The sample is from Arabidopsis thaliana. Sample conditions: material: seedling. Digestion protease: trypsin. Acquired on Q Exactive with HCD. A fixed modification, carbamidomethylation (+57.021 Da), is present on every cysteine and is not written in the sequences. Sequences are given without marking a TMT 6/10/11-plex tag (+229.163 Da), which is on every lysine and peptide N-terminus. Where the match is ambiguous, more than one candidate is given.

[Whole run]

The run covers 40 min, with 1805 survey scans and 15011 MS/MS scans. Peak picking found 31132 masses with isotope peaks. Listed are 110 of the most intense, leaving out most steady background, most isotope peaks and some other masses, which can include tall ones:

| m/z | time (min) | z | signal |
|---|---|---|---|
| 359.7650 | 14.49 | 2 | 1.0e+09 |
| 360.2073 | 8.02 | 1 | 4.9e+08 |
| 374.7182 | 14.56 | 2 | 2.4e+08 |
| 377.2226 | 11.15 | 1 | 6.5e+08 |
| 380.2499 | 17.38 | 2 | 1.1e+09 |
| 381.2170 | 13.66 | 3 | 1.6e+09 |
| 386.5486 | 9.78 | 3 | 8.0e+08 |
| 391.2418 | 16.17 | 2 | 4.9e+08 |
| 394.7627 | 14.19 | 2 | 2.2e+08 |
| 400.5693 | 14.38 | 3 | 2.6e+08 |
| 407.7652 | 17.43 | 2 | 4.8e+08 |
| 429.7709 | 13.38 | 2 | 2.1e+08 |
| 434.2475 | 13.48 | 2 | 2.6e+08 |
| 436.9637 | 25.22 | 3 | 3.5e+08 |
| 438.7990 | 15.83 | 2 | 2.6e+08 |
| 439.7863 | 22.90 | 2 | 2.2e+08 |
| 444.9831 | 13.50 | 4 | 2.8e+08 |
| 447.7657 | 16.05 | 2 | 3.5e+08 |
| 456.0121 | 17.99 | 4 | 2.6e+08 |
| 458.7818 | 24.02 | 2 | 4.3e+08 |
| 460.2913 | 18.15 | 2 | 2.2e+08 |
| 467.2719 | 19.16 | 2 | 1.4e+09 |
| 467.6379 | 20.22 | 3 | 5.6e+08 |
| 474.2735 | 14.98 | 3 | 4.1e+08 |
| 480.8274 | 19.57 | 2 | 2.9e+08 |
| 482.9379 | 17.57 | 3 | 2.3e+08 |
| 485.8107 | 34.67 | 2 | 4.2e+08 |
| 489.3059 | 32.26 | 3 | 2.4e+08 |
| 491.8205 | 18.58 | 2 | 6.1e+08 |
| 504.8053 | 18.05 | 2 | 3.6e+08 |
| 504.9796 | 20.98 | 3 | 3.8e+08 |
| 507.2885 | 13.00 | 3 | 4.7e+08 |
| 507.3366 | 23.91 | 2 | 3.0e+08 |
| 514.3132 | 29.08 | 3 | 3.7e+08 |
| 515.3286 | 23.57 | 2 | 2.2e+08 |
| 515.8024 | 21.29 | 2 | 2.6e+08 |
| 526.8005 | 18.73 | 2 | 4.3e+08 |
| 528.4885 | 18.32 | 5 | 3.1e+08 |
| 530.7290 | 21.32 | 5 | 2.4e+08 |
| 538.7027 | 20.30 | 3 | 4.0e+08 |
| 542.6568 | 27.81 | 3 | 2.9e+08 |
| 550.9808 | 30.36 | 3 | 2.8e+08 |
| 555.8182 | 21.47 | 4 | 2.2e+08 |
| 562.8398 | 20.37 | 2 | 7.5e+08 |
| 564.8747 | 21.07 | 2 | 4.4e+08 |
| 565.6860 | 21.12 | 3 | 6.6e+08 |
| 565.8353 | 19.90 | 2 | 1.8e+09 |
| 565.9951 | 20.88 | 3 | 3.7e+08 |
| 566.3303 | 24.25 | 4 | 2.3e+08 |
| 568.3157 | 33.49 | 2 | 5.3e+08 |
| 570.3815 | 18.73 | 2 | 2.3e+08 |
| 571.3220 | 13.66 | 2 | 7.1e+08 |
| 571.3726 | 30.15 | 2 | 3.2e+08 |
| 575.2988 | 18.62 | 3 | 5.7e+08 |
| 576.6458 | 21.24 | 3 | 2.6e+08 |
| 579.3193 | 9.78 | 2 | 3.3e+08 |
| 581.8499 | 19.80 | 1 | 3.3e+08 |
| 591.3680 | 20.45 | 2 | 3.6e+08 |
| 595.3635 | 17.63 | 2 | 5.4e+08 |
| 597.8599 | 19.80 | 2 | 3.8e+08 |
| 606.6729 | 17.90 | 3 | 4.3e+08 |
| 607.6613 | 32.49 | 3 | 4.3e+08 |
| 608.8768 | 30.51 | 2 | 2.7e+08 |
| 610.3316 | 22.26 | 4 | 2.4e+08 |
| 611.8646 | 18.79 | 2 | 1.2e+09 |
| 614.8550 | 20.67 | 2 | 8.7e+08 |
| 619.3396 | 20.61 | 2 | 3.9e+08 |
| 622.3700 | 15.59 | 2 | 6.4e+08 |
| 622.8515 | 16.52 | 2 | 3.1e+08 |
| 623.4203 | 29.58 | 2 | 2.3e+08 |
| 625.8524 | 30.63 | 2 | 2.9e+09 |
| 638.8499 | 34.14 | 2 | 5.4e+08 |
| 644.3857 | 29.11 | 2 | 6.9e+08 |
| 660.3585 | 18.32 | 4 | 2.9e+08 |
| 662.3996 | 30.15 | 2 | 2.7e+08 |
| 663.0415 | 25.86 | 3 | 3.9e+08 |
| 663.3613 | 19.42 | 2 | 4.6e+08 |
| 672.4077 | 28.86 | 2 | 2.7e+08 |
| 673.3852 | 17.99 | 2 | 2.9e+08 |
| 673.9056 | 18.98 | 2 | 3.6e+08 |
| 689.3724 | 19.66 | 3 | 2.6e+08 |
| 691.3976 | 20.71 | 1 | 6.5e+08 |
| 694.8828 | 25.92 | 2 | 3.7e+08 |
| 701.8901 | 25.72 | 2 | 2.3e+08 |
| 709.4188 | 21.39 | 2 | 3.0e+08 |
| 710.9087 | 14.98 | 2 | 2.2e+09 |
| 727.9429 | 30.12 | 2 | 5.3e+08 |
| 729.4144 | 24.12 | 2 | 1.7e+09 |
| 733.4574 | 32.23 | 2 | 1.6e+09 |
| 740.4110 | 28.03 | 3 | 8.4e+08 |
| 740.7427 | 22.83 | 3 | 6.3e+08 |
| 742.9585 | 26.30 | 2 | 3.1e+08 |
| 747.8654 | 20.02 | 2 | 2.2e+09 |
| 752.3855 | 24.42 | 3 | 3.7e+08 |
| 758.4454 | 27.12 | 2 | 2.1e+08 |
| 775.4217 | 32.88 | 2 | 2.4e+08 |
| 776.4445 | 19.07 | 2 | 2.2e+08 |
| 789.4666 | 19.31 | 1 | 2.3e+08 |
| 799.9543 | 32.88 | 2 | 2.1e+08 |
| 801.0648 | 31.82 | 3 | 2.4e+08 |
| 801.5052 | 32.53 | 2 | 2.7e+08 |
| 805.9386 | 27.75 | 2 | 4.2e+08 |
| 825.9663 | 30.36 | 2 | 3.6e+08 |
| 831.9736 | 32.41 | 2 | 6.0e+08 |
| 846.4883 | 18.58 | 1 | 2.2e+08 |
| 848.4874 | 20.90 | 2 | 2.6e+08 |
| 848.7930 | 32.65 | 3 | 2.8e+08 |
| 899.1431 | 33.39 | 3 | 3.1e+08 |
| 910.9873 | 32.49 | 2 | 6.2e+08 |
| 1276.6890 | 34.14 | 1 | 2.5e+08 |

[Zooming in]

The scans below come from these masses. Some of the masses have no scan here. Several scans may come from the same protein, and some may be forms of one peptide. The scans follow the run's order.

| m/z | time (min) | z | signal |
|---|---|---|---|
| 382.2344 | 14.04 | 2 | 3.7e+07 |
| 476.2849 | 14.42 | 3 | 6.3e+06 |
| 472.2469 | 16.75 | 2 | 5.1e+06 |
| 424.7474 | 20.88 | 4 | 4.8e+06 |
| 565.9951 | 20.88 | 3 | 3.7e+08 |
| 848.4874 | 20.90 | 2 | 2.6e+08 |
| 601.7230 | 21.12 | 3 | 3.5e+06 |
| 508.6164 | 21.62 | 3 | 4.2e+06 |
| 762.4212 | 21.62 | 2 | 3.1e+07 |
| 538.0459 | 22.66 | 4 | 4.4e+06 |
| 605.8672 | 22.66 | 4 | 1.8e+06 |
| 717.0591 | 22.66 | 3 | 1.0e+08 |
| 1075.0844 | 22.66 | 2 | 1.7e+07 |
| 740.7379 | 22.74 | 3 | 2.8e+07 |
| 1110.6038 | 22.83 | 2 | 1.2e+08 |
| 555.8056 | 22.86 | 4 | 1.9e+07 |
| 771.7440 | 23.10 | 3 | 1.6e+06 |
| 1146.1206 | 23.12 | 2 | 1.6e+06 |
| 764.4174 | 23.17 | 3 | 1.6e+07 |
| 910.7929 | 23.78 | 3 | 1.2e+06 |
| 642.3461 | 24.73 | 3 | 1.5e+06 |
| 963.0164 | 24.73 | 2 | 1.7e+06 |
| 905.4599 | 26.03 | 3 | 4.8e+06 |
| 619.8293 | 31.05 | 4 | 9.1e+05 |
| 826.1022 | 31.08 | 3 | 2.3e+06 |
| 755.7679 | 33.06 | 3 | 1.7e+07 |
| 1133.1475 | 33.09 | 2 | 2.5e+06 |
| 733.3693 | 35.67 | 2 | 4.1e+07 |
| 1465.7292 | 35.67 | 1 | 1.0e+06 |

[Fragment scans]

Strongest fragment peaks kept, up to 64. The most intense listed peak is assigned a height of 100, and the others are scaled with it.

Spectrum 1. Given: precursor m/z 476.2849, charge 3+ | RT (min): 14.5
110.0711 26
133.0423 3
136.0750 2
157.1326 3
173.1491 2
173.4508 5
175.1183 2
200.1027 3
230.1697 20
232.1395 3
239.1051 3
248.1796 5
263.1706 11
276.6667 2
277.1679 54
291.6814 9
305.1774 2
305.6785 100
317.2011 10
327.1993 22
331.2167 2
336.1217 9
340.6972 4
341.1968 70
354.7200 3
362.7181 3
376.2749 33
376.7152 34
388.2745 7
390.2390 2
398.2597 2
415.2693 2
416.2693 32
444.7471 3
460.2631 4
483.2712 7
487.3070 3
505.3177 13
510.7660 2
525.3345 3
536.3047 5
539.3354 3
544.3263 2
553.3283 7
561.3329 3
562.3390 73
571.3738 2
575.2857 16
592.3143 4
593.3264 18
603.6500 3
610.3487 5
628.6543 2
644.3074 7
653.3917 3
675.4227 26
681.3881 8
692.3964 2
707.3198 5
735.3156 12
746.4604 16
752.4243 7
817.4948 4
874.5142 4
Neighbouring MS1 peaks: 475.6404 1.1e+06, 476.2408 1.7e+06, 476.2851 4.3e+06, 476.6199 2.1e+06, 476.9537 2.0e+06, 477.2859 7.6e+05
Sequence: SVHGAALGEK
Match probability: 0.99
Source protein: Transketolase-1, chloroplastic (TKL-1, Q8RWV0) (or a close relative)
Interpreted peaks: 110.0711 (immonium H), 200.1027 (int. GAA), 230.1697 (whole tag), 277.1679 (b3++), 305.6785 (b4++), 317.2011 (b1+), 341.1968 (b5++), 376.2749 (y1+), 376.7152 (b6++), 388.2745 (a2+), 398.2597 (b2-H2O+), 416.2693 (b2+), 487.3070 (y2-H2O+), 505.3177 (y2+), 525.3345 (a3+), 544.3263 (y3-H2O+), 553.3283 (b3+), 562.3390 (y3+), 610.3487 (b4+), 653.3917 (a5+), 675.4227 (y4+), 681.3881 (b5+), 746.4604 (y5+), 752.4243 (b6+), 817.4948 (y6+), 874.5142 (y7+)

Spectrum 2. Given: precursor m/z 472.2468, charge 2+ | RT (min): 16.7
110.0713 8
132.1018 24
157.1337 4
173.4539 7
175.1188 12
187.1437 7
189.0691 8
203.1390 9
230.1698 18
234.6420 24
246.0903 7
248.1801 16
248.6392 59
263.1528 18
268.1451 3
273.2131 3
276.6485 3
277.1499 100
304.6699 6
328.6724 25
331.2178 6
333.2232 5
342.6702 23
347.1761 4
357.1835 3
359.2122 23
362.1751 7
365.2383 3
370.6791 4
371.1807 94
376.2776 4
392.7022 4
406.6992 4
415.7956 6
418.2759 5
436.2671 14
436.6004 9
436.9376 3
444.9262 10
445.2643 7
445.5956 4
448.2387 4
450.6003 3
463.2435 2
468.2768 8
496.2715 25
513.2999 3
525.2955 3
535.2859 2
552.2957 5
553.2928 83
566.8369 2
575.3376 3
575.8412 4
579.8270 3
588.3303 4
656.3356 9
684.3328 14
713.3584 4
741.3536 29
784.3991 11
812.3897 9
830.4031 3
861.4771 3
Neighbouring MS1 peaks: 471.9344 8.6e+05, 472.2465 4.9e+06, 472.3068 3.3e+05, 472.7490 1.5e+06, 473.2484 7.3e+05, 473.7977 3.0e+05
Sequence: EHGMGAI
Match probability: 0.98
Source protein: Transketolase-1, chloroplastic (TKL-1, Q8RWV0) (or a close relative)
Interpreted peaks: 110.0713 (immonium H), 132.1018 (y1+), 189.0691 (int. GM), 203.1390 (y2+), 230.1698 (whole tag), 246.0903 (int. GMG), 331.2178 (a1+), 342.6702 (b4++), 359.2122 (b1+), 362.1751 (b5-H2O++), 371.1807 (b5++), 406.6992 (b6++), 463.2435 (precursor-H2O++), 468.2768 (a2+), 496.2715 (b2+), 525.2955 (a3+), 535.2859 (b3-H2O+), 553.2928 (b3+), 656.3356 (a4+), 684.3328 (b4+), 713.3584 (a5+), 741.3536 (b5+), 784.3991 (a6+), 812.3897 (b6+)

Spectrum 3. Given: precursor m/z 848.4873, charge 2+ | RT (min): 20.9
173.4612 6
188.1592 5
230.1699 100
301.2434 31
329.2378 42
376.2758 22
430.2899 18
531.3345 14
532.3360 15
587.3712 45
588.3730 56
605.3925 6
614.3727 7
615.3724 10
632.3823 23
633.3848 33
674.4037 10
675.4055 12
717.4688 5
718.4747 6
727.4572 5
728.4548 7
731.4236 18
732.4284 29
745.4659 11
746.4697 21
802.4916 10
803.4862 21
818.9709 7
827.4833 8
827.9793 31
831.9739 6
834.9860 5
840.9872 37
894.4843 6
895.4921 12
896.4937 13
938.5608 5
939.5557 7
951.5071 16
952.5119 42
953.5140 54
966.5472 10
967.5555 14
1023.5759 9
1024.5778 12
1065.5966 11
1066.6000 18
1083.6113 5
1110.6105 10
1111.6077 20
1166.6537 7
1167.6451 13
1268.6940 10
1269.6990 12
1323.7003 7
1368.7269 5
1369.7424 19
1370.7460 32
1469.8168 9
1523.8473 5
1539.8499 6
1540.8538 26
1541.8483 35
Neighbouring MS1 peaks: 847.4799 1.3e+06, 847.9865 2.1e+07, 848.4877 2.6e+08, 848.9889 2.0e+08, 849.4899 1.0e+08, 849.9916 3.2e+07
Sequence: VTTTIGYGSPNK
Match probability: 0.99
Source protein: Transketolase-1, chloroplastic (TKL-1, Q8RWV0) (or a close relative)
Interpreted peaks: 230.1699 (whole tag), 301.2434 (a1+), 329.2378 (b1+), 376.2758 (y1+), 430.2899 (b2+), 531.3345 (b3+), 587.3712 (y3+), 614.3727 (b4-H2O+), 632.3823 (b4+), 674.4037 (y4+), 717.4688 (a5+), 727.4572 (b5-H2O+), 731.4236 (y5+), 745.4659 (b5+), 802.4916 (b6+), 894.4843 (y6+), 951.5071 (y7+)

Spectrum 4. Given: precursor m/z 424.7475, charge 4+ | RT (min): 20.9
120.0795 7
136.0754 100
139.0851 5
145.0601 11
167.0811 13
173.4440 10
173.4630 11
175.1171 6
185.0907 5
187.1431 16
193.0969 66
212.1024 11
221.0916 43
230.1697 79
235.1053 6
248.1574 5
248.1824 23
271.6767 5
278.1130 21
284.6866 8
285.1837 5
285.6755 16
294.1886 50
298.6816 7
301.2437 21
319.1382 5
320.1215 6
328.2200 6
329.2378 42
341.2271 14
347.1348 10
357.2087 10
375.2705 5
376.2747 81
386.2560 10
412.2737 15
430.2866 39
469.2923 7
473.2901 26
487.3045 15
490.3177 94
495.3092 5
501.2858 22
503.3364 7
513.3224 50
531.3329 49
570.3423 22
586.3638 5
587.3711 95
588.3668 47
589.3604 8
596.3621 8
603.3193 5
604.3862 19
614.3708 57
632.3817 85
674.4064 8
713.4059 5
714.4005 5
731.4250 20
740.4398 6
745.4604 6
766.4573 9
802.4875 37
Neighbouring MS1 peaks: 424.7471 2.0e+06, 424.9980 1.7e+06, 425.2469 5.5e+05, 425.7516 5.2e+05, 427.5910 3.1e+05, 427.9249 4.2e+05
The same neutral mass as scan 3, at another charge and at about the same time. Recurring here: scan 3's b3+, b4+, b5+, b6+, y1+, y3+, y4+ and y5+.
Sequence: VTTTIGYGSPNK
Match probability: 0.99
Source protein: Transketolase-1, chloroplastic (TKL-1, Q8RWV0) (or a close relative)
Interpreted peaks: 136.0754 (immonium Y), 145.0601 (int. GS), 167.0811 (int. SP-H2O), 185.0907 (int. SP), 193.0969 (int. GY-CO), 212.1024 (int. PN), 221.0916 (int. GY), 230.1697 (whole tag), 278.1130 (int. GYG), 285.6755 (y3-NH3++), 294.1886 (y3++), 301.2437 (a1+), 329.2378 (b1+), 357.2087 (y5-H2O++), 376.2747 (y1+), 412.2737 (b2-H2O+), 430.2866 (b2+), 473.2901 (y2-NH3+), 490.3177 (y2+), 503.3364 (a3+), 513.3224 (b3-H2O+), 531.3329 (b3+), 570.3423 (y3-NH3+), 587.3711 (y3+), 604.3862 (a4+), 614.3708 (b4-H2O+), 632.3817 (b4+), 674.4064 (y4+), 713.4059 (y5-H2O+), 714.4005 (y5-NH3+), 731.4250 (y5+), 745.4604 (b5+), 802.4875 (b6+)

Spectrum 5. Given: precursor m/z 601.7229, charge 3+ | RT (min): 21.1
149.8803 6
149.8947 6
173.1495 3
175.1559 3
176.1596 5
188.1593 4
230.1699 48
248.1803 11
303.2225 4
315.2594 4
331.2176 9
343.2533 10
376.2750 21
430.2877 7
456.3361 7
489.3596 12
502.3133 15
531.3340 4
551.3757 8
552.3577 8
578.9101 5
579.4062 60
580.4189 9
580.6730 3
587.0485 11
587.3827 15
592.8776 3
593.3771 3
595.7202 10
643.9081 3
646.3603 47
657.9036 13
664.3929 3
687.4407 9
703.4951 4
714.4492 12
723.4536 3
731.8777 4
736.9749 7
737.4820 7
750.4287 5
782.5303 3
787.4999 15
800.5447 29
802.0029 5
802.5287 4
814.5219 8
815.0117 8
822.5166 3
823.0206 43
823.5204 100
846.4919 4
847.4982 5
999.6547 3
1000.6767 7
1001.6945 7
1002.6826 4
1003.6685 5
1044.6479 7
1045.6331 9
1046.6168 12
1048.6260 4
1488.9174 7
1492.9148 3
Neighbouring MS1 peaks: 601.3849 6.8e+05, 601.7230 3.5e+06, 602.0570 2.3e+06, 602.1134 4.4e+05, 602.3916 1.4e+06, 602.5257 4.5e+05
Sequence: TVTDKPTLIK
Match probability: 0.99
Source protein: Transketolase-1, chloroplastic (TKL-1, Q8RWV0)
Interpreted peaks: 230.1699 (whole tag), 303.2225 (a1+), 331.2176 (b1+), 376.2750 (y1+), 430.2877 (b2+), 489.3596 (y2+), 502.3133 (b5++), 531.3340 (b3+), 579.4062 (y6++), 595.7202 (precursor-H2O+++), 646.3603 (b4+), 657.9036 (b8++), 687.4407 (y8++), 703.4951 (y4+), 714.4492 (b9++), 736.9749 (y9++), 737.4820 (y9++ isotope), 782.5303 (y5-H2O+), 800.5447 (y5+)

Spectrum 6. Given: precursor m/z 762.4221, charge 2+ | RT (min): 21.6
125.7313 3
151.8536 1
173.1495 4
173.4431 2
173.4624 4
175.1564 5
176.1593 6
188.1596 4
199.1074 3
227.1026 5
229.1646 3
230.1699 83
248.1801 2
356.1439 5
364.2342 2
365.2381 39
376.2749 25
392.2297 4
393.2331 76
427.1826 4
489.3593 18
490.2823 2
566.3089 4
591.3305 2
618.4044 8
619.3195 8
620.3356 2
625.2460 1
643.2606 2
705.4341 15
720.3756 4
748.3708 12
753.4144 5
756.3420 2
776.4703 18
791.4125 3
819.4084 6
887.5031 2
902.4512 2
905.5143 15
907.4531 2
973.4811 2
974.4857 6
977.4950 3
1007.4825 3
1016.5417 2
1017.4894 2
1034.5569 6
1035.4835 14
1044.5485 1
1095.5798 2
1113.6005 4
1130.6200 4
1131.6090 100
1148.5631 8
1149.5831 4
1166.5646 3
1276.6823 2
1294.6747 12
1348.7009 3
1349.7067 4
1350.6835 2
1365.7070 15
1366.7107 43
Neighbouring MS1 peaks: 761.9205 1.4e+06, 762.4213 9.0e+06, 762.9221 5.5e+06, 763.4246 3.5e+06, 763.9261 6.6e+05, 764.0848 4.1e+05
Sequence: YPEEASELK
Match probability: 0.99
Source protein: Transketolase-1, chloroplastic (TKL-1, Q8RWV0)
Interpreted peaks: 199.1074 (int. PE-CO), 227.1026 (int. PE), 230.1699 (whole tag), 356.1439 (int. PEE), 365.2381 (a1+), 376.2749 (y1+), 393.2331 (b1+), 427.1826 (int. PEEA), 489.3593 (y2+), 490.2823 (b2+), 566.3089 (y8++), 591.3305 (a3+), 618.4044 (y3+), 643.2606 (int. PEEASE), 705.4341 (y4+), 720.3756 (a4+), 748.3708 (b4+), 753.4144 (precursor-H2O++), 776.4703 (y5+), 791.4125 (a5+), 819.4084 (b5+), 887.5031 (y6-H2O+), 905.5143 (y6+), 1007.4825 (a7+), 1016.5417 (y7-H2O+), 1034.5569 (y7+), 1035.4835 (b7+), 1113.6005 (y8-H2O+), 1131.6090 (y8+), 1148.5631 (b8+)

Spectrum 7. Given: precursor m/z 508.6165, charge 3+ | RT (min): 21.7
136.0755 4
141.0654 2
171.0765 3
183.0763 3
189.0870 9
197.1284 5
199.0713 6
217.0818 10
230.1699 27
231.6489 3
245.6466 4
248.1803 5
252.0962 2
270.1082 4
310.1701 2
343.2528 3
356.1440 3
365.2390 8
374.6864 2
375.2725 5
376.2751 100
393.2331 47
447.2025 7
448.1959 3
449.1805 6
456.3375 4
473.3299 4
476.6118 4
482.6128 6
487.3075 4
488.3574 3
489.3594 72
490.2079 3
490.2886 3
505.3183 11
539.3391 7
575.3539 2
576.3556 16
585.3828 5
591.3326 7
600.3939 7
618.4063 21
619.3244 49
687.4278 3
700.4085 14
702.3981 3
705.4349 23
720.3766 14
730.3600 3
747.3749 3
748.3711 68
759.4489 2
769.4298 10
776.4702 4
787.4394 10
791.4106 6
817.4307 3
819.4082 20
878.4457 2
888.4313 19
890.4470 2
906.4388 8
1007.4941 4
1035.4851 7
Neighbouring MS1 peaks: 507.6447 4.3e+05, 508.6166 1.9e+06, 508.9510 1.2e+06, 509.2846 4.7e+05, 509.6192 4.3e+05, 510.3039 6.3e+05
The same neutral mass as scan 6, in a different charge state and at about the same time. Shared peaks include scan 6's b4+, b5+, b7+, y1+, y2+, y3+, y4+ and y5+.
Sequence: YPEEASELK
Match probability: 0.99
Source protein: Transketolase-1, chloroplastic (TKL-1, Q8RWV0)
Interpreted peaks: 136.0755 (immonium Y), 189.0870 (int. SE-CO), 199.0713 (int. SE-H2O), 217.0818 (int. SE), 230.1699 (whole tag), 356.1440 (int. PEE), 365.2390 (a1+), 376.2751 (y1+), 393.2331 (b1+), 489.3594 (y2+), 490.2886 (b2+), 591.3326 (a3+), 600.3939 (y3-H2O+), 618.4063 (y3+), 619.3244 (b3+), 687.4278 (y4-H2O+), 705.4349 (y4+), 720.3766 (a4+), 730.3600 (b4-H2O+), 748.3711 (b4+), 759.4489 (y5-NH3+), 776.4702 (y5+), 791.4106 (a5+), 819.4082 (b5+), 878.4457 (a6+), 888.4313 (b6-H2O+), 906.4388 (b6+), 1007.4941 (a7+), 1035.4851 (b7+)

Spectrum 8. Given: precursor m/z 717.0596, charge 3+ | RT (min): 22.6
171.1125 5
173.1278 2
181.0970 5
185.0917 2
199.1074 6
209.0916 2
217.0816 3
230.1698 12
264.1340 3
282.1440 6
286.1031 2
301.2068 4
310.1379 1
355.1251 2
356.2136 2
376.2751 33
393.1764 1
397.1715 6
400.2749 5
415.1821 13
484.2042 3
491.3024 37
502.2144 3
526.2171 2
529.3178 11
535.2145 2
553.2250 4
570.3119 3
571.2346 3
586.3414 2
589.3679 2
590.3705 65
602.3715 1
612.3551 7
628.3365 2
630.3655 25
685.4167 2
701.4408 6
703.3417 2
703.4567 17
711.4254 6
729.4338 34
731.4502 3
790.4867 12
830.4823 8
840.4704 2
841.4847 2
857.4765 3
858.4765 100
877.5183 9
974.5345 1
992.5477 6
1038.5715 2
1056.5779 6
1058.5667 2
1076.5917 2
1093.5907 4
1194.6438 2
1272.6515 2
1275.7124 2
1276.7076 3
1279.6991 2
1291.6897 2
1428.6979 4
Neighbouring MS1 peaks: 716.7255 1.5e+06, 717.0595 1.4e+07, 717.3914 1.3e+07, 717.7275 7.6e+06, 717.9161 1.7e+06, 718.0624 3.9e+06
Sequence: AVETVEPTTDSSIVDK
Match probability: 0.99
Source protein: Transketolase-1, chloroplastic (TKL-1, Q8RWV0)
Interpreted peaks: 171.1125 (int. PT-CO), 181.0970 (int. PT-H2O), 199.1074 (int. PT), 217.0816 (int. TD), 230.1698 (whole tag), 301.2068 (b1+), 376.2751 (y1+), 400.2749 (b2+), 415.1821 (int. PTTD), 491.3024 (y2+), 502.2144 (int. PTTDS), 529.3178 (b3+), 590.3705 (y3+), 602.3715 (a4+), 612.3551 (b4-H2O+), 630.3655 (b4+), 701.4408 (a5+), 703.4567 (y4+), 711.4254 (b5-H2O+), 729.4338 (b5+), 790.4867 (y5+), 830.4823 (a6+), 840.4704 (b6-H2O+), 858.4765 (b6+), 877.5183 (y6+), 974.5345 (y7-H2O+), 992.5477 (y7+), 1038.5715 (b8-H2O+), 1056.5779 (b8+), 1093.5907 (y8+), 1194.6438 (y9+), 1272.6515 (b10+), 1291.6897 (y10+), 1428.6979 (b12-H2O+)

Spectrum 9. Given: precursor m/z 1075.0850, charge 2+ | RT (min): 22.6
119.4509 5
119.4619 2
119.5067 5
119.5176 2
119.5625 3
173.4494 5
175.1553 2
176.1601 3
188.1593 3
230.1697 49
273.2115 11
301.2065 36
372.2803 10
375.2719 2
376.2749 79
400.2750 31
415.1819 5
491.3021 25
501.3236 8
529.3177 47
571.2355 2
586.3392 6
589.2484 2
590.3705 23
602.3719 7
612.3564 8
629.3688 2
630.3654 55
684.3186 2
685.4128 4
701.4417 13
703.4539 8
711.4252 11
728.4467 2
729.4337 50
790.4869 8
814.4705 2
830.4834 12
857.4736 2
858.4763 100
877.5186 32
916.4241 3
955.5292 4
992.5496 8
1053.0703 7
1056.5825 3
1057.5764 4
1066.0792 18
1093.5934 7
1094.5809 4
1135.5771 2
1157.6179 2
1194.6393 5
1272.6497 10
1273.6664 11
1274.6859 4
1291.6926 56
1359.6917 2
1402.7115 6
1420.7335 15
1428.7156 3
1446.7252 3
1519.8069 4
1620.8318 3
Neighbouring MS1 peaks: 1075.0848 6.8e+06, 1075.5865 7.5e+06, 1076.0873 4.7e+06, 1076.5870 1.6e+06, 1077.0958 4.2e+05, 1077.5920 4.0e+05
The same neutral mass as scan 8, in a different charge state and at about the same time. Shared peaks include scan 8's y3+, y4+, y5+, y6+, y7+, y8+, y9+ and y10+.
Sequence: AVETVEPTTDSSIVDK
Match probability: 0.99
Source protein: Transketolase-1, chloroplastic (TKL-1, Q8RWV0)
Interpreted peaks: 230.1697 (whole tag), 273.2115 (a1+), 301.2065 (b1+), 372.2803 (a2+), 376.2749 (y1+), 400.2750 (b2+), 415.1819 (int. PTTD), 491.3021 (y2+), 501.3236 (a3+), 529.3177 (b3+), 589.2484 (int. PTTDSS), 590.3705 (y3+), 602.3719 (a4+), 612.3564 (b4-H2O+), 630.3654 (b4+), 701.4417 (a5+), 703.4539 (y4+), 711.4252 (b5-H2O+), 729.4337 (b5+), 790.4869 (y5+), 830.4834 (a6+), 858.4763 (b6+), 877.5186 (y6+), 955.5292 (b7+), 992.5496 (y7+), 1056.5825 (b8+), 1057.5764 (b8+ isotope), 1066.0792 (precursor-H2O++), 1093.5934 (y8+), 1157.6179 (b9+), 1194.6393 (y9+), 1272.6497 (b10+), 1291.6926 (y10+), 1359.6917 (b11+), 1420.7335 (y11+), 1428.7156 (b12-H2O+), 1446.7252 (b12+), 1519.8069 (y12+)

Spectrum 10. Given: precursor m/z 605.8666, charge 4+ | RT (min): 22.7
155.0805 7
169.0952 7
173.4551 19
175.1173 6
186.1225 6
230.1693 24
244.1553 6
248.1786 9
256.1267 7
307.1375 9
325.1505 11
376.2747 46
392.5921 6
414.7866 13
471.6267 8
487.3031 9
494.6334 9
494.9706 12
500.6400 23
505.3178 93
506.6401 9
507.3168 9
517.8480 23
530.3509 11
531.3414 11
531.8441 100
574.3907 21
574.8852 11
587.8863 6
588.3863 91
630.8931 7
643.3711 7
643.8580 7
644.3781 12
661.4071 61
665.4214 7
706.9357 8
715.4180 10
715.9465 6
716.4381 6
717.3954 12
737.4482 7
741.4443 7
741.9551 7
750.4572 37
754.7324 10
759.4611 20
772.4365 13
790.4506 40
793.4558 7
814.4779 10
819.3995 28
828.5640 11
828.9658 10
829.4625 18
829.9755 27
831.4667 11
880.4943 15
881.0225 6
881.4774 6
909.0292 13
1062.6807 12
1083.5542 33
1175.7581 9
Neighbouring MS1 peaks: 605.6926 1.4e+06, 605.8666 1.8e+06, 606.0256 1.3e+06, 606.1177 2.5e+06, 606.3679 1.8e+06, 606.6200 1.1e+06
Sequence: QKLPHLPGTSIEGVEK
Match probability: 0.99
Source protein: Transketolase-1, chloroplastic (TKL-1, Q8RWV0)
Interpreted peaks: 155.0805 (int. PG), 230.1693 (whole tag), 244.1553 (y2-H2O++), 256.1267 (int. PGT), 376.2747 (y1+), 392.5921 (b6+++), 414.7866 (b3++), 487.3031 (y2-H2O+), 505.3178 (y2+), 506.6401 (b10+++), 531.8441 (b5++), 588.3863 (b6++), 644.3781 (y4-NH3+), 661.4071 (y4+), 665.4214 (b8++), 706.9357 (b9-H2O++), 715.9465 (b9++), 750.4572 (b10-H2O++), 759.4611 (b10++), 772.4365 (y5-H2O+), 790.4506 (y5+), 828.5640 (b3+), 909.0292 (b13++), 1062.6807 (b5+), 1175.7581 (b6+)

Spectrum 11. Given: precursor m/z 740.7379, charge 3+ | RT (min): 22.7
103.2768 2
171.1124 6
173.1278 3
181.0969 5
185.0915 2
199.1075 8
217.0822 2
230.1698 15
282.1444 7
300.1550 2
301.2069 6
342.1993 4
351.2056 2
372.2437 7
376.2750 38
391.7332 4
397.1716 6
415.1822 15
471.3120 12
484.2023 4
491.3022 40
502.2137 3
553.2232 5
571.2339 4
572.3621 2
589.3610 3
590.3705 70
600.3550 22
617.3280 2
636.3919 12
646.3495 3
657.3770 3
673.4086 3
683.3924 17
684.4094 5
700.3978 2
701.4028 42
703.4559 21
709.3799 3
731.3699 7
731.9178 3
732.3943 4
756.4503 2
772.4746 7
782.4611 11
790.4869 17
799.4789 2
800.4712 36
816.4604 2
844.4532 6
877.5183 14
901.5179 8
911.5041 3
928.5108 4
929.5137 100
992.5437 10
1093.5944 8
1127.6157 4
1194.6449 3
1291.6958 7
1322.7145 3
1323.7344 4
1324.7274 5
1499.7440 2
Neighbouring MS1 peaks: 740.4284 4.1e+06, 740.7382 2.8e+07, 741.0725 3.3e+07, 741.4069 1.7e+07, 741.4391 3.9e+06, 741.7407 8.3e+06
Against scan 8, this peptide measures about 71.03 Da heavier. The peaks in common include that scan's y3+, y4+, y5+, y6+, y7+, y8+, y9+ and y10+. Shifted by that mass: that scan's b2+ to 471.3120 (b3+ here), b3+ to 600.3550 (b4+ here), b4+ to 701.4028 (b5+ here), b5+ to 800.4712 (b6+ here), b6+ to 929.5137 (b7+ here).
Sequence: AAVETVEPTTDSSIVDK
Match probability: 0.99
Source protein: Transketolase-1, chloroplastic (TKL-1, Q8RWV0)
Interpreted peaks: 171.1124 (int. AV), 181.0969 (int. PT-H2O), 199.1075 (int. PT), 217.0822 (int. TD), 230.1698 (whole tag), 282.1444 (int. AVE-H2O), 300.1550 (int. AVE), 301.2069 (b1+), 372.2437 (b2+), 376.2750 (y1+), 415.1822 (int. PTTD), 471.3120 (b3+), 491.3022 (y2+), 502.2137 (int. PTTDS), 572.3621 (y3-H2O+), 590.3705 (y3+), 600.3550 (b4+), 646.3495 (y10++), 673.4086 (a5+), 683.3924 (b5-H2O+), 701.4028 (b5+), 703.4559 (y4+), 772.4746 (y5-H2O+), 782.4611 (b6-H2O+), 790.4869 (y5+), 800.4712 (b6+), 877.5183 (y6+), 901.5179 (a7+), 911.5041 (b7-H2O+), 929.5137 (b7+), 992.5437 (y7+), 1093.5944 (y8+), 1127.6157 (b9+), 1194.6449 (y9+), 1291.6958 (y10+), 1499.7440 (b13-H2O+)

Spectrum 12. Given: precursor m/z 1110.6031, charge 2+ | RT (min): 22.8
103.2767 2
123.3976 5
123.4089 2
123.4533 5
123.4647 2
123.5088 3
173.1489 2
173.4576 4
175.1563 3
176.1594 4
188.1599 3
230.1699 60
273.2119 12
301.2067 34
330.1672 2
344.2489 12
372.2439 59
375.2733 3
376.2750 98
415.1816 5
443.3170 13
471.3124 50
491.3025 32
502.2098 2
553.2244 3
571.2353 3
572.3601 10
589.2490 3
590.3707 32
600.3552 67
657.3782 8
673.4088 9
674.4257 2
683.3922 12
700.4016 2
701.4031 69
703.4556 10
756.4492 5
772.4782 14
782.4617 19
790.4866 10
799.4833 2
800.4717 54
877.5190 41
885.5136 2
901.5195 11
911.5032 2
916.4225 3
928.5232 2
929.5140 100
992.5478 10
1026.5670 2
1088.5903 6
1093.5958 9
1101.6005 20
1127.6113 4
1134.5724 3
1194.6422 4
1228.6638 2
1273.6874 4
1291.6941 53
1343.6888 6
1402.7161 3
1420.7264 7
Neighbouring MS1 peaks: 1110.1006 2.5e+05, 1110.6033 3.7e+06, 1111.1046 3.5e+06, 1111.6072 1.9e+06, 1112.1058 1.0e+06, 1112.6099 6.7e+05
Same neutral mass as scan 11, at another charge and at about the same time. Recurring here: that scan's y3+, y4+, y5+, y6+, y7+, y8+, y9+ and y10+.
Sequence: AAVETVEPTTDSSIVDK
Match probability: 0.99
Source protein: Transketolase-1, chloroplastic (TKL-1, Q8RWV0)
Interpreted peaks: 230.1699 (whole tag), 273.2119 (a1+), 301.2067 (b1+), 330.1672 (int. VET), 344.2489 (a2+), 372.2439 (b2+), 376.2750 (y1+), 415.1816 (int. PTTD), 443.3170 (a3+), 471.3124 (b3+), 491.3025 (y2+), 572.3601 (y3-H2O+), 589.2490 (int. PTTDSS), 590.3707 (y3+), 600.3552 (b4+), 673.4088 (a5+), 683.3922 (b5-H2O+), 701.4031 (b5+), 703.4556 (y4+), 772.4782 (y5-H2O+), 782.4617 (b6-H2O+), 790.4866 (y5+), 800.4717 (b6+), 877.5190 (y6+), 901.5195 (a7+), 911.5032 (b7-H2O+), 929.5140 (b7+), 992.5478 (y7+), 1026.5670 (b8+), 1093.5958 (y8+), 1101.6005 (precursor-H2O++), 1127.6113 (b9+), 1194.6422 (y9+), 1228.6638 (b10+), 1273.6874 (y10-H2O+), 1291.6941 (y10+), 1343.6888 (b11+), 1402.7161 (y11-H2O+), 1420.7264 (y11+)

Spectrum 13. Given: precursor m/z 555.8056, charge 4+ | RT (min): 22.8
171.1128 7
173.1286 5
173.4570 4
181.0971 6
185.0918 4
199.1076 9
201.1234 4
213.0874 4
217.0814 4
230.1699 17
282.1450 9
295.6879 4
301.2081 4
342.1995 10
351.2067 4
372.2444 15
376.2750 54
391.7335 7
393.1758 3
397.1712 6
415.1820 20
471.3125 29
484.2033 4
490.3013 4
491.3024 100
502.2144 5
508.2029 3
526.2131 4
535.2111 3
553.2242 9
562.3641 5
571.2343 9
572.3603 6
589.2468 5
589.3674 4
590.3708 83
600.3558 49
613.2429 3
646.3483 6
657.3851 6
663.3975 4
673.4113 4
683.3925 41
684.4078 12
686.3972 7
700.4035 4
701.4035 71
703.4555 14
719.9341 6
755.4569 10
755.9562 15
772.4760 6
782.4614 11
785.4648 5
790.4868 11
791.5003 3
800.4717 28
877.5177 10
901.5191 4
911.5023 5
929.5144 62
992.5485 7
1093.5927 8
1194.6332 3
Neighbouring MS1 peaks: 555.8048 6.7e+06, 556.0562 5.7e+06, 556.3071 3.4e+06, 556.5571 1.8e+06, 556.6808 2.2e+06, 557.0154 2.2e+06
Same neutral mass as scan 11, at another charge and at about the same time. Recurring here: scan 11's y3+, y4+, y5+, y6+, y7+, y8+, y9+ and y10++.
Sequence: AAVETVEPTTDSSIVDK
Match probability: 0.99
Source protein: Transketolase-1, chloroplastic (TKL-1, Q8RWV0)
Interpreted peaks: 171.1128 (int. AV), 173.1286 (int. TV-CO), 181.0971 (int. PT-H2O), 199.1076 (int. PT), 201.1234 (int. TV), 217.0814 (int. TD), 230.1699 (whole tag), 295.6879 (y3++), 301.2081 (b1+), 372.2444 (b2+), 376.2750 (y1+), 415.1820 (int. PTTD), 471.3125 (b3+), 491.3024 (y2+), 502.2144 (int. PTTDS), 572.3603 (y3-H2O+), 589.2468 (int. PTTDSS), 590.3708 (y3+), 600.3558 (b4+), 646.3483 (y10++), 673.4113 (a5+), 683.3925 (b5-H2O+), 701.4035 (b5+), 703.4555 (y4+), 772.4760 (y5-H2O+), 782.4614 (b6-H2O+), 790.4868 (y5+), 800.4717 (b6+), 877.5177 (y6+), 901.5191 (a7+), 911.5023 (b7-H2O+), 929.5144 (b7+), 992.5485 (y7+), 1093.5927 (y8+), 1194.6332 (y9+)

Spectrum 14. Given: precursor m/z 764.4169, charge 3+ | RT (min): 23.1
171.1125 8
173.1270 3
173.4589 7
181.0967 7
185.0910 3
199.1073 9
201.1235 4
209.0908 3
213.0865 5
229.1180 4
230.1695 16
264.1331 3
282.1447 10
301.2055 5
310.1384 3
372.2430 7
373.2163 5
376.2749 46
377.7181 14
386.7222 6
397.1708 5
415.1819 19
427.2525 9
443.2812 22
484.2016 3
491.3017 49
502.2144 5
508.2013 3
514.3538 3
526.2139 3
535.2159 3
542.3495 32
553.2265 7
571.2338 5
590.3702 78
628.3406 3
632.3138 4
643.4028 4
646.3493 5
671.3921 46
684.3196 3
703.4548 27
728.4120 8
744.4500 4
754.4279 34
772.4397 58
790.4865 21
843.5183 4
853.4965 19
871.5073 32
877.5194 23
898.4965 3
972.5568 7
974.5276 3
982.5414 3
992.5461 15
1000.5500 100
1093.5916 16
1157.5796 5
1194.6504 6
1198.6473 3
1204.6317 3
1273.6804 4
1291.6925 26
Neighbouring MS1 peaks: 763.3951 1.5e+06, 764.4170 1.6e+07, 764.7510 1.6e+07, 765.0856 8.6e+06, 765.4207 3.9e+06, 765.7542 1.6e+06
Compared with scan 13, the neutral mass is about 71.04 Da heavier. Shared peaks include that scan's y3+, y4+, y5+, y6+, y7+, y8+, y9+ and y10++. Moved by the same mass: that scan's b3+ to 542.3495 (b4+ here), b4+ to 671.3921 (b5+ here), b5+ to 772.4397 (b6+ here), b6+ to 871.5073 (b7+ here), b7+ to 1000.5500 (b8+ here).
Sequence: AAAVETVEPTTDSSIVDK
Match probability: 0.99
Source protein: Transketolase-1, chloroplastic (TKL-1, Q8RWV0)
Interpreted peaks: 171.1125 (int. AV), 173.1270 (int. TV-CO), 181.0967 (int. PT-H2O), 199.1073 (int. PT), 201.1235 (int. TV), 229.1180 (int. VE), 230.1695 (whole tag), 301.2055 (b1+), 372.2430 (b2+), 376.2749 (y1+), 415.1819 (int. PTTD), 443.2812 (b3+), 491.3017 (y2+), 502.2144 (int. PTTDS), 514.3538 (a4+), 542.3495 (b4+), 590.3702 (y3+), 646.3493 (y10++), 671.3921 (b5+), 703.4548 (y4+), 754.4279 (b6-H2O+), 772.4397 (b6+), 790.4865 (y5+), 843.5183 (a7+), 853.4965 (b7-H2O+), 871.5073 (b7+), 877.5194 (y6+), 972.5568 (a8+), 974.5276 (y7-H2O+), 982.5414 (b8-H2O+), 992.5461 (y7+), 1000.5500 (b8+), 1093.5916 (y8+), 1194.6504 (y9+), 1198.6473 (b10+), 1273.6804 (y10-H2O+), 1291.6925 (y10+)

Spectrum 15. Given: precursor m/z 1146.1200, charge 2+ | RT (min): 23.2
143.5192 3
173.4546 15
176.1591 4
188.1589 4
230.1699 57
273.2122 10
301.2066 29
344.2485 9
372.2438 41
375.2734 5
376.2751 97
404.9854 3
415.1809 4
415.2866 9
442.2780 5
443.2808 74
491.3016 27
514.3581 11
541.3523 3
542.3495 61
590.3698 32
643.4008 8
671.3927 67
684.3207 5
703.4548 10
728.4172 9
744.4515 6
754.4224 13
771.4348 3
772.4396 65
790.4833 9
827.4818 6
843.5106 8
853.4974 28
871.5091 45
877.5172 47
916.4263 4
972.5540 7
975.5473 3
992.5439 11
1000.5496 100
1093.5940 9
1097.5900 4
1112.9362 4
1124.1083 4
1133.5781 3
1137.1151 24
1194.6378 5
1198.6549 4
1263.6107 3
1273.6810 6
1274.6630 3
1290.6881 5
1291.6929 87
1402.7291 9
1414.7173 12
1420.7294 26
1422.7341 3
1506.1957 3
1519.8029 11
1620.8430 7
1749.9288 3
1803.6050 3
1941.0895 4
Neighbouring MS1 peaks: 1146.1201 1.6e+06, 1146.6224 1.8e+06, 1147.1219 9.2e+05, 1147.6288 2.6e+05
Same neutral mass as scan 14, in a different charge state and at about the same time. Shared peaks include scan 14's y3+, y4+, y5+, y6+, y7+, y8+, y9+ and y10+.
Sequence: AAAVETVEPTTDSSIVDK
Match probability: 0.99
Source protein: Transketolase-1, chloroplastic (TKL-1, Q8RWV0)
Interpreted peaks: 230.1699 (whole tag), 273.2122 (a1+), 301.2066 (b1+), 344.2485 (a2+), 372.2438 (b2+), 376.2751 (y1+), 415.1809 (int. PTTD), 415.2866 (a3+), 443.2808 (b3+), 491.3016 (y2+), 514.3581 (a4+), 542.3495 (b4+), 590.3698 (y3+), 643.4008 (a5+), 671.3927 (b5+), 703.4548 (y4+), 754.4224 (b6-H2O+), 772.4396 (b6+), 790.4833 (y5+), 843.5106 (a7+), 853.4974 (b7-H2O+), 871.5091 (b7+), 877.5172 (y6+), 972.5540 (a8+), 992.5439 (y7+), 1000.5496 (b8+), 1093.5940 (y8+), 1137.1151 (precursor-H2O++), 1194.6378 (y9+), 1198.6549 (b10+), 1273.6810 (y10-H2O+), 1274.6630 (y10-NH3+), 1291.6929 (y10+), 1402.7291 (y11-H2O+), 1414.7173 (b12+), 1420.7294 (y11+), 1519.8029 (y12+), 1620.8430 (y13+)

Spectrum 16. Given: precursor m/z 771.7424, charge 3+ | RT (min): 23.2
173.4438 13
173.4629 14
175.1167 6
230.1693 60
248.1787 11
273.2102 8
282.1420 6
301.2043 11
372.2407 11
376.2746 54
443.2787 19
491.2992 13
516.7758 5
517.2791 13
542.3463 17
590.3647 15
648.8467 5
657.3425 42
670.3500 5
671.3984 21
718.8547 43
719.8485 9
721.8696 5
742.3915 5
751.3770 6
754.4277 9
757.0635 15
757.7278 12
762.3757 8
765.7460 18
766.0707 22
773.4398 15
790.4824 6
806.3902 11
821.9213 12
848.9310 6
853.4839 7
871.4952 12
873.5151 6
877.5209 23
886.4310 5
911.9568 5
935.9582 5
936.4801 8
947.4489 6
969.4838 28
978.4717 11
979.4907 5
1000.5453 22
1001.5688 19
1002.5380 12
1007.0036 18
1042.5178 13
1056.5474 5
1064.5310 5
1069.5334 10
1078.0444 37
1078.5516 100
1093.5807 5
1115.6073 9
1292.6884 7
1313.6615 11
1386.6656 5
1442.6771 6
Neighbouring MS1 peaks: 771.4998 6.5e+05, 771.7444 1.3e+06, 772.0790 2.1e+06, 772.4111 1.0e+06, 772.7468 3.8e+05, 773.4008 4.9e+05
Relative to scan 14, this peptide measures about 21.98 Da heavier. Recurring here: scan 14's b5+, b7+, b8+, y1+, y2+, y3+, y5+ and y6+. Moved by the same mass, divided by the ion's charge: that scan's y10+ to 1313.6615, y10++ to 657.3425.
Sequence: AAAVETVEPTTDSSIVDK with a sodium ion in place of a proton (+21.982 Da) (unlocalised)
Match probability: 0.90
Source protein: Transketolase-1, chloroplastic (TKL-1, Q8RWV0)
Interpreted peaks: 230.1693 (whole tag), 273.2102 (a1+), 301.2043 (b1+), 372.2407 (b2+), 376.2746 (y1+), 443.2787 (b3+), 491.2992 (y2+), 542.3463 (b4+), 590.3647 (y3+), 657.3425 (y10++), 671.3984 (b5+), 721.8696 (y11++), 754.4277 (b6-H2O+), 762.3757 (y12-H2O++), 765.7460 (precursor-H2O+++), 766.0707 (precursor-NH3+++), 790.4824 (y5+), 821.9213 (y13++), 853.4839 (b7-H2O+), 871.4952 (b7+), 877.5209 (y6+), 886.4310 (y14++), 935.9582 (y15++), 1000.5453 (b8+), 1007.0036 (y17++), 1313.6615 (y10+)

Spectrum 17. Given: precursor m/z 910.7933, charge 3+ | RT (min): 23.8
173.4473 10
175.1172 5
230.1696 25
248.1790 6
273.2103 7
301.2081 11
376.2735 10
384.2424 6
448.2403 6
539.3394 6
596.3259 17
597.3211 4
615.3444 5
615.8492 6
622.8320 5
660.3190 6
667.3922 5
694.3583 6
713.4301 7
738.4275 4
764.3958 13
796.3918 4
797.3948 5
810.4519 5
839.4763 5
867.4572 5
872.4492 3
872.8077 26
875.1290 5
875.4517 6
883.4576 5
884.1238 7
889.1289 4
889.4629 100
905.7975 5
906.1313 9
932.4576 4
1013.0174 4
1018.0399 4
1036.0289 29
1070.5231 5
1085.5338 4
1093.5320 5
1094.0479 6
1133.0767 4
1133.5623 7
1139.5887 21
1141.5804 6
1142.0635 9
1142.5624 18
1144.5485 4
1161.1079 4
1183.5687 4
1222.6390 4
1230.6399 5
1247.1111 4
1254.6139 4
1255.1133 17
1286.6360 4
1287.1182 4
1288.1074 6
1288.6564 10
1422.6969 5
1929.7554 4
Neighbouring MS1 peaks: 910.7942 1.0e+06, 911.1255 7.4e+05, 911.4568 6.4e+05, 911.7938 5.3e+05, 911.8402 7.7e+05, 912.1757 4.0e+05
Sequence: AM(ox)PN(deam)TLMFRPADGNETAGAYK
Match probability: 0.98
Source protein: Transketolase-1, chloroplastic (TKL-1, Q8RWV0)
Interpreted peaks: 230.1696 (whole tag), 273.2103 (a1+), 301.2081 (b1+), 376.2735 (y1+), 384.2424 (b2-CH4SO+), 448.2403 (b2+), 539.3394 (y2+), 660.3190 (b4+), 667.3922 (y4+), 694.3583 (b10-H2O++), 738.4275 (y5+), 796.3918 (b12++), 810.4519 (b6-CH4SO+), 839.4763 (y6+), 1036.0289 (y17++), 1093.5320 (y18++), 1133.0767 (y19-H2O++), 1133.5623 (y19-NH3++), 1139.5887 (y9+), 1142.0635 (y19++), 1142.5624 (y19++ isotope), 1254.6139 (y10+), 1422.6969 (y12+)

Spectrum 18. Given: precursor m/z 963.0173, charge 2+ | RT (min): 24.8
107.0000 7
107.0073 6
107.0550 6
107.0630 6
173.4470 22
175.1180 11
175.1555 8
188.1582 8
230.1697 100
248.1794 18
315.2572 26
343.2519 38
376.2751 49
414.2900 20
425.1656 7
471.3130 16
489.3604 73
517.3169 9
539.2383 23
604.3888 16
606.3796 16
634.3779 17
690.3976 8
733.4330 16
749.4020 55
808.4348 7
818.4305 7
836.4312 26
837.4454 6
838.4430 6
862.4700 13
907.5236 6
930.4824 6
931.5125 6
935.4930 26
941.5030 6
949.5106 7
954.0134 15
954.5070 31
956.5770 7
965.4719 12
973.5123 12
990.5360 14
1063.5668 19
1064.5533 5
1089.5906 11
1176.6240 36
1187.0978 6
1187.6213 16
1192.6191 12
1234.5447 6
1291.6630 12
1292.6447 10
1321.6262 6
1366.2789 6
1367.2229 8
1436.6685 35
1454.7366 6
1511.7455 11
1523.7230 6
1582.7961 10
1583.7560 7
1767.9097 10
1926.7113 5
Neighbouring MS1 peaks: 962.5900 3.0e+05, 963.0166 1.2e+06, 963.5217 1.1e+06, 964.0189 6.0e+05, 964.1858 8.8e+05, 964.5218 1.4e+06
Sequence: LAGYDSVQEEDLK
Match probability: 0.99
Source protein: Transketolase-1, chloroplastic (TKL-1, Q8RWV0)
Interpreted peaks: 230.1697 (whole tag), 315.2572 (a1+), 343.2519 (b1+), 376.2751 (y1+), 414.2900 (b2+), 471.3130 (b3+), 489.3604 (y2+), 604.3888 (y3+), 606.3796 (a4+), 634.3779 (b4+), 733.4330 (y4+), 749.4020 (b5+), 808.4348 (a6+), 818.4305 (b6-H2O+), 836.4312 (b6+), 862.4700 (y5+), 935.4930 (b7+), 954.0134 (precursor-H2O++), 954.5070 (precursor-NH3++), 973.5123 (y6-NH3+), 990.5360 (y6+), 1063.5668 (b8+), 1089.5906 (y7+), 1176.6240 (y8+), 1192.6191 (b9+), 1291.6630 (y9+), 1321.6262 (b10+), 1436.6685 (b11+), 1454.7366 (y10+), 1511.7455 (y11+), 1582.7961 (y12+)

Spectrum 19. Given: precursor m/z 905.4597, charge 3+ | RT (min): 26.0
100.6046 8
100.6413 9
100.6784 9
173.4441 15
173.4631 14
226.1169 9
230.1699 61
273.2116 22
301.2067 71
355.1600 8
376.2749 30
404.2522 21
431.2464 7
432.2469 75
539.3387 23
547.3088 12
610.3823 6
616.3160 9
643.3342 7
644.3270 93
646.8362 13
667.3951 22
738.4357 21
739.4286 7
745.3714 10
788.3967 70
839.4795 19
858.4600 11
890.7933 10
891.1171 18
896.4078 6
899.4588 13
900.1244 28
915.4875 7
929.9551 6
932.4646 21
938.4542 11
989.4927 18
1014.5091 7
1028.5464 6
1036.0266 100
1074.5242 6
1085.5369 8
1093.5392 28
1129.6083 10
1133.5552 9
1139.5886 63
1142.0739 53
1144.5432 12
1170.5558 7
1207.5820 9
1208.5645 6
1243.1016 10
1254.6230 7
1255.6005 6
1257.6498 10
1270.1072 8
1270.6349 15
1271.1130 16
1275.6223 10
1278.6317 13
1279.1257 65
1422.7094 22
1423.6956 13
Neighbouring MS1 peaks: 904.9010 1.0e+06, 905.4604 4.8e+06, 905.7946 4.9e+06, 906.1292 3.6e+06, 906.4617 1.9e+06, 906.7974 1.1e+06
Compared with scan 17, the neutral mass is about 16.00 Da lighter. Shared peaks include scan 17's y5+, y6+, y9+, y10+, y12+, y17++, y18++ and y19++. Shifted by that mass, divided by the ion's charge: that scan's b2+ to 432.2469, b4+ to 644.3270, b12++ to 788.3967.
Sequence: AMPN(deam)TLMFRPADGNETAGAYK
Match probability: 0.99
Source protein: Transketolase-1, chloroplastic (TKL-1, Q8RWV0)
Interpreted peaks: 230.1699 (whole tag), 273.2116 (a1+), 301.2067 (b1+), 376.2749 (y1+), 404.2522 (a2+), 432.2469 (b2+), 539.3387 (y2+), 610.3823 (y3+), 644.3270 (b4+), 646.8362 (b9++), 667.3951 (y4+), 738.4357 (y5+), 745.3714 (b5+), 788.3967 (b12++), 839.4795 (y6+), 858.4600 (b6+), 899.4588 (precursor-H2O+++), 938.4542 (b15++), 989.4927 (b7+), 1036.0266 (y17++), 1093.5392 (y18++), 1133.5552 (y19-NH3++), 1139.5886 (y9+), 1142.0739 (y19++), 1207.5820 (y20++), 1254.6230 (y10+), 1422.7094 (y12+)

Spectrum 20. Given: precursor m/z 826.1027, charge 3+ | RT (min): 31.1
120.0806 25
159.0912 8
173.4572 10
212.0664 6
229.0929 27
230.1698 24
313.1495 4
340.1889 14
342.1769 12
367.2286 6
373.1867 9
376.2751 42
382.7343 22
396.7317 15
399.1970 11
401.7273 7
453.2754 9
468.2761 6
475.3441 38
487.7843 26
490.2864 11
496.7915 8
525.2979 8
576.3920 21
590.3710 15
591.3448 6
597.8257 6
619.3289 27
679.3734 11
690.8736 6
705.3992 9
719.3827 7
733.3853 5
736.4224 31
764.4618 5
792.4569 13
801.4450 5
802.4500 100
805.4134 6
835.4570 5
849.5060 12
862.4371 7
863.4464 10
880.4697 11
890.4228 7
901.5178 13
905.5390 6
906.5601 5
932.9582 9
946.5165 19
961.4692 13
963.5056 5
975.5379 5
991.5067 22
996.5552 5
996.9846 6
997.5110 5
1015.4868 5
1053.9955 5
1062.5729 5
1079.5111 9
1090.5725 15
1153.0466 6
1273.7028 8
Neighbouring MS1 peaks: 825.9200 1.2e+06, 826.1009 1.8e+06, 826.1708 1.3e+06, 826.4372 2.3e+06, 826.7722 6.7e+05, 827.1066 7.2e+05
Sequence: NNLGWPYEPFQVPDDVK
Match probability: 0.90
Source protein: Transketolase-1, chloroplastic (TKL-1, Q8RWV0)
Interpreted peaks: 120.0806 (immonium F), 159.0912 (immonium W), 230.1698 (whole tag), 373.1867 (int. PFQ), 376.2751 (y1+), 401.7273 (y5++), 475.3441 (y2+), 590.3710 (y3+), 705.3992 (y4+), 802.4500 (y5+), 901.5178 (y6+), 1273.7028 (y9+)

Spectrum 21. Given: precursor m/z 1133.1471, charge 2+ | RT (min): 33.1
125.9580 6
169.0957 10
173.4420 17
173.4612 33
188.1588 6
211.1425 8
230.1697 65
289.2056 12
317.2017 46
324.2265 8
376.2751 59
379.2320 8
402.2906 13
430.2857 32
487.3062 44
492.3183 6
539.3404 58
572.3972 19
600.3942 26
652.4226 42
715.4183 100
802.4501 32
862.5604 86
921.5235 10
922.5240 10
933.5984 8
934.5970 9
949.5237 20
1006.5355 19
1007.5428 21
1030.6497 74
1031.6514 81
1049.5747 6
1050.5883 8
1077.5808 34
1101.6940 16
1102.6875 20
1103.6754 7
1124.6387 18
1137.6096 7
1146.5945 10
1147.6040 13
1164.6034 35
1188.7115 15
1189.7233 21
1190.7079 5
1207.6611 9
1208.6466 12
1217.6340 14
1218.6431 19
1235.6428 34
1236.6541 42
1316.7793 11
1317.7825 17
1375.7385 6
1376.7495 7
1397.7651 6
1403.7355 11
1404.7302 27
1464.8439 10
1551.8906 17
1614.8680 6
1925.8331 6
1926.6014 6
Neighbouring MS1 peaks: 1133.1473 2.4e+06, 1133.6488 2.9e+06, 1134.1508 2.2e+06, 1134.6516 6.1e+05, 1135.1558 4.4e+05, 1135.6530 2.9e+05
Sequence: SIGIN(deam)SFGASAPAPLLYK
Match probability: 0.99
Source protein: Transketolase-1, chloroplastic (TKL-1, Q8RWV0)
Interpreted peaks: 169.0957 (int. AP), 211.1425 (int. PL), 230.1697 (whole tag), 289.2056 (a1+), 317.2017 (b1+), 324.2265 (int. PLL), 376.2751 (y1+), 379.2320 (int. PAPL), 402.2906 (a2+), 430.2857 (b2+), 487.3062 (b3+), 492.3183 (int. PAPLL), 539.3404 (y2+), 572.3972 (a4+), 600.3942 (b4+), 652.4226 (y3+), 715.4183 (b5+), 802.4501 (b6+), 862.5604 (y5+), 921.5235 (a7+), 922.5240 (a7+ isotope), 933.5984 (y6+), 949.5237 (b7+), 1006.5355 (b8+), 1007.5428 (b8+ isotope), 1030.6497 (y7+), 1031.6514 (y7+ isotope), 1077.5808 (b9+), 1101.6940 (y8+), 1124.6387 (precursor-NH3++), 1146.5945 (b10-H2O+), 1147.6040 (b10-H2O+ isotope), 1164.6034 (b10+), 1188.7115 (y9+), 1189.7233 (y9+ isotope), 1217.6340 (b11-H2O+), 1218.6431 (b11-H2O+ isotope), 1235.6428 (b11+), 1236.6541 (b11+ isotope), 1316.7793 (y11+), 1317.7825 (y11+ isotope), 1375.7385 (a13+), 1376.7495 (a13+ isotope), 1403.7355 (b13+)

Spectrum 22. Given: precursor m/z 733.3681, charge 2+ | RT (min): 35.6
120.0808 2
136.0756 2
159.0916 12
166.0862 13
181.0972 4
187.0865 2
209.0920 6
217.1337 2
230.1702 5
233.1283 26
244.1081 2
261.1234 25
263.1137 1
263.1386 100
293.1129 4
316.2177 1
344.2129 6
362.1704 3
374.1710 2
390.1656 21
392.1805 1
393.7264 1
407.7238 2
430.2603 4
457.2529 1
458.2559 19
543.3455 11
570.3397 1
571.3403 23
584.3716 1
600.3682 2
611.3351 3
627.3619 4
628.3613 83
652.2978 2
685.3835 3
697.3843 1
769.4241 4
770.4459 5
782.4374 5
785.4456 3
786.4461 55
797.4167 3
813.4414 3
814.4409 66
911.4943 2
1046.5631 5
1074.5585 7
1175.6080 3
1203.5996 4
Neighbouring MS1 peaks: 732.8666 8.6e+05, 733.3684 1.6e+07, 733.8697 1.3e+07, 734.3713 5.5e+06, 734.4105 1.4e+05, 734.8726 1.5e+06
Sequence: NNLGWPYEPF
Match probability: 0.99
Source protein: Transketolase-1, chloroplastic (TKL-1, Q8RWV0) (or a close relative)
Interpreted peaks: 120.0808 (immonium F), 136.0756 (immonium Y), 159.0916 (immonium W), 166.0862 (y1+), 230.1702 (whole tag), 233.1283 (int. PY-CO), 244.1081 (int. GW), 261.1234 (int. PY), 263.1386 (y2+), 293.1129 (int. YE), 316.2177 (a1+), 344.2129 (b1+), 374.1710 (y3-H2O+), 390.1656 (int. PYE), 392.1805 (y3+), 430.2603 (a2+), 458.2559 (b2+), 543.3455 (a3+), 571.3403 (b3+), 600.3682 (a4+), 611.3351 (b4-NH3+), 628.3613 (b4+), 652.2978 (y5+), 786.4461 (a5+), 797.4167 (b5-NH3+), 814.4409 (b5+), 911.4943 (b6+), 1046.5631 (a7+), 1074.5585 (b7+), 1175.6080 (a8+), 1203.5996 (b8+)

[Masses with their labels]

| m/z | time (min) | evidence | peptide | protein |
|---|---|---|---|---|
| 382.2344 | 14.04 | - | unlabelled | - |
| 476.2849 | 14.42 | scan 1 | SVHGAALGEK | TKL-1 (or a close relative) |
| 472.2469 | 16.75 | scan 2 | EHGMGAI | TKL-1 (or a close relative) |
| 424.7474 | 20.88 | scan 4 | VTTTIGYGSPNK | TKL-1 (or a close relative) |
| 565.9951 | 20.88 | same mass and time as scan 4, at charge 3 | VTTTIGYGSPNK | TKL-1 (or a close relative) |
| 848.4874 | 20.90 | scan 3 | VTTTIGYGSPNK | TKL-1 (or a close relative) |
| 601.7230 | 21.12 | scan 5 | TVTDKPTLIK | TKL-1 |
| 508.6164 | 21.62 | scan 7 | YPEEASELK | TKL-1 |
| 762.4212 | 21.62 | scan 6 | YPEEASELK | TKL-1 |
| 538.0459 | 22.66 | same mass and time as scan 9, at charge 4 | AVETVEPTTDSSIVDK | TKL-1 |
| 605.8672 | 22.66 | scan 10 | QKLPHLPGTSIEGVEK | TKL-1 |
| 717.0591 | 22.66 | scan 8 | AVETVEPTTDSSIVDK | TKL-1 |
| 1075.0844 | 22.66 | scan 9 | AVETVEPTTDSSIVDK | TKL-1 |
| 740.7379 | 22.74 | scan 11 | AAVETVEPTTDSSIVDK | TKL-1 |
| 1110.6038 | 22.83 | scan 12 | AAVETVEPTTDSSIVDK | TKL-1 |
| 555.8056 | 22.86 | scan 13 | AAVETVEPTTDSSIVDK | TKL-1 |
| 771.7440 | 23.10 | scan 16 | AAAVETVEPTTDSSIVDK plus a sodium ion in place of a proton (+21.982 Da), site not determined | TKL-1 |
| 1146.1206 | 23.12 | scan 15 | AAAVETVEPTTDSSIVDK | TKL-1 |
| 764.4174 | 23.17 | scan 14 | AAAVETVEPTTDSSIVDK | TKL-1 |
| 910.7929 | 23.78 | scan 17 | AM(ox)PN(deam)TLMFRPADGNETAGAYK | TKL-1 |
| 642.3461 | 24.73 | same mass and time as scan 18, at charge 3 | LAGYDSVQEEDLK | TKL-1 |
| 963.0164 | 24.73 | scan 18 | LAGYDSVQEEDLK | TKL-1 |
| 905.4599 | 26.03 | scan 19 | AMPN(deam)TLMFRPADGNETAGAYK | TKL-1 |
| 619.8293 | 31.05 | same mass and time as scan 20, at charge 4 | NNLGWPYEPFQVPDDVK | TKL-1 |
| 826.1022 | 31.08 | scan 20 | NNLGWPYEPFQVPDDVK | TKL-1 |
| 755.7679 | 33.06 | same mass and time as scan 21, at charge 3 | SIGIN(deam)SFGASAPAPLLYK | TKL-1 |
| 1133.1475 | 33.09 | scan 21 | SIGIN(deam)SFGASAPAPLLYK | TKL-1 |
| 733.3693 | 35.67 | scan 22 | NNLGWPYEPF | TKL-1 (or a close relative) |
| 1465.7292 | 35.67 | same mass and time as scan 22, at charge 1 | NNLGWPYEPF | TKL-1 (or a close relative) |

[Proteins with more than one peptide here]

- Scans 1, 2, 3, 4, 5, 6, 7, 8, 9, 10, 11, 12, 13, 14, 15, 16, 17, 18, 19, 20, 21 and 22: 14 peptides of Transketolase-1, chloroplastic (TKL-1, Q8RWV0). These scans cover residues 66-83, 154-166, 312-333, 338-347, 354-370, 398-406, 488-494, 562-582, 599-614 and 707-724 of its 741 residues. 4 of the peptides could also come from a close relative.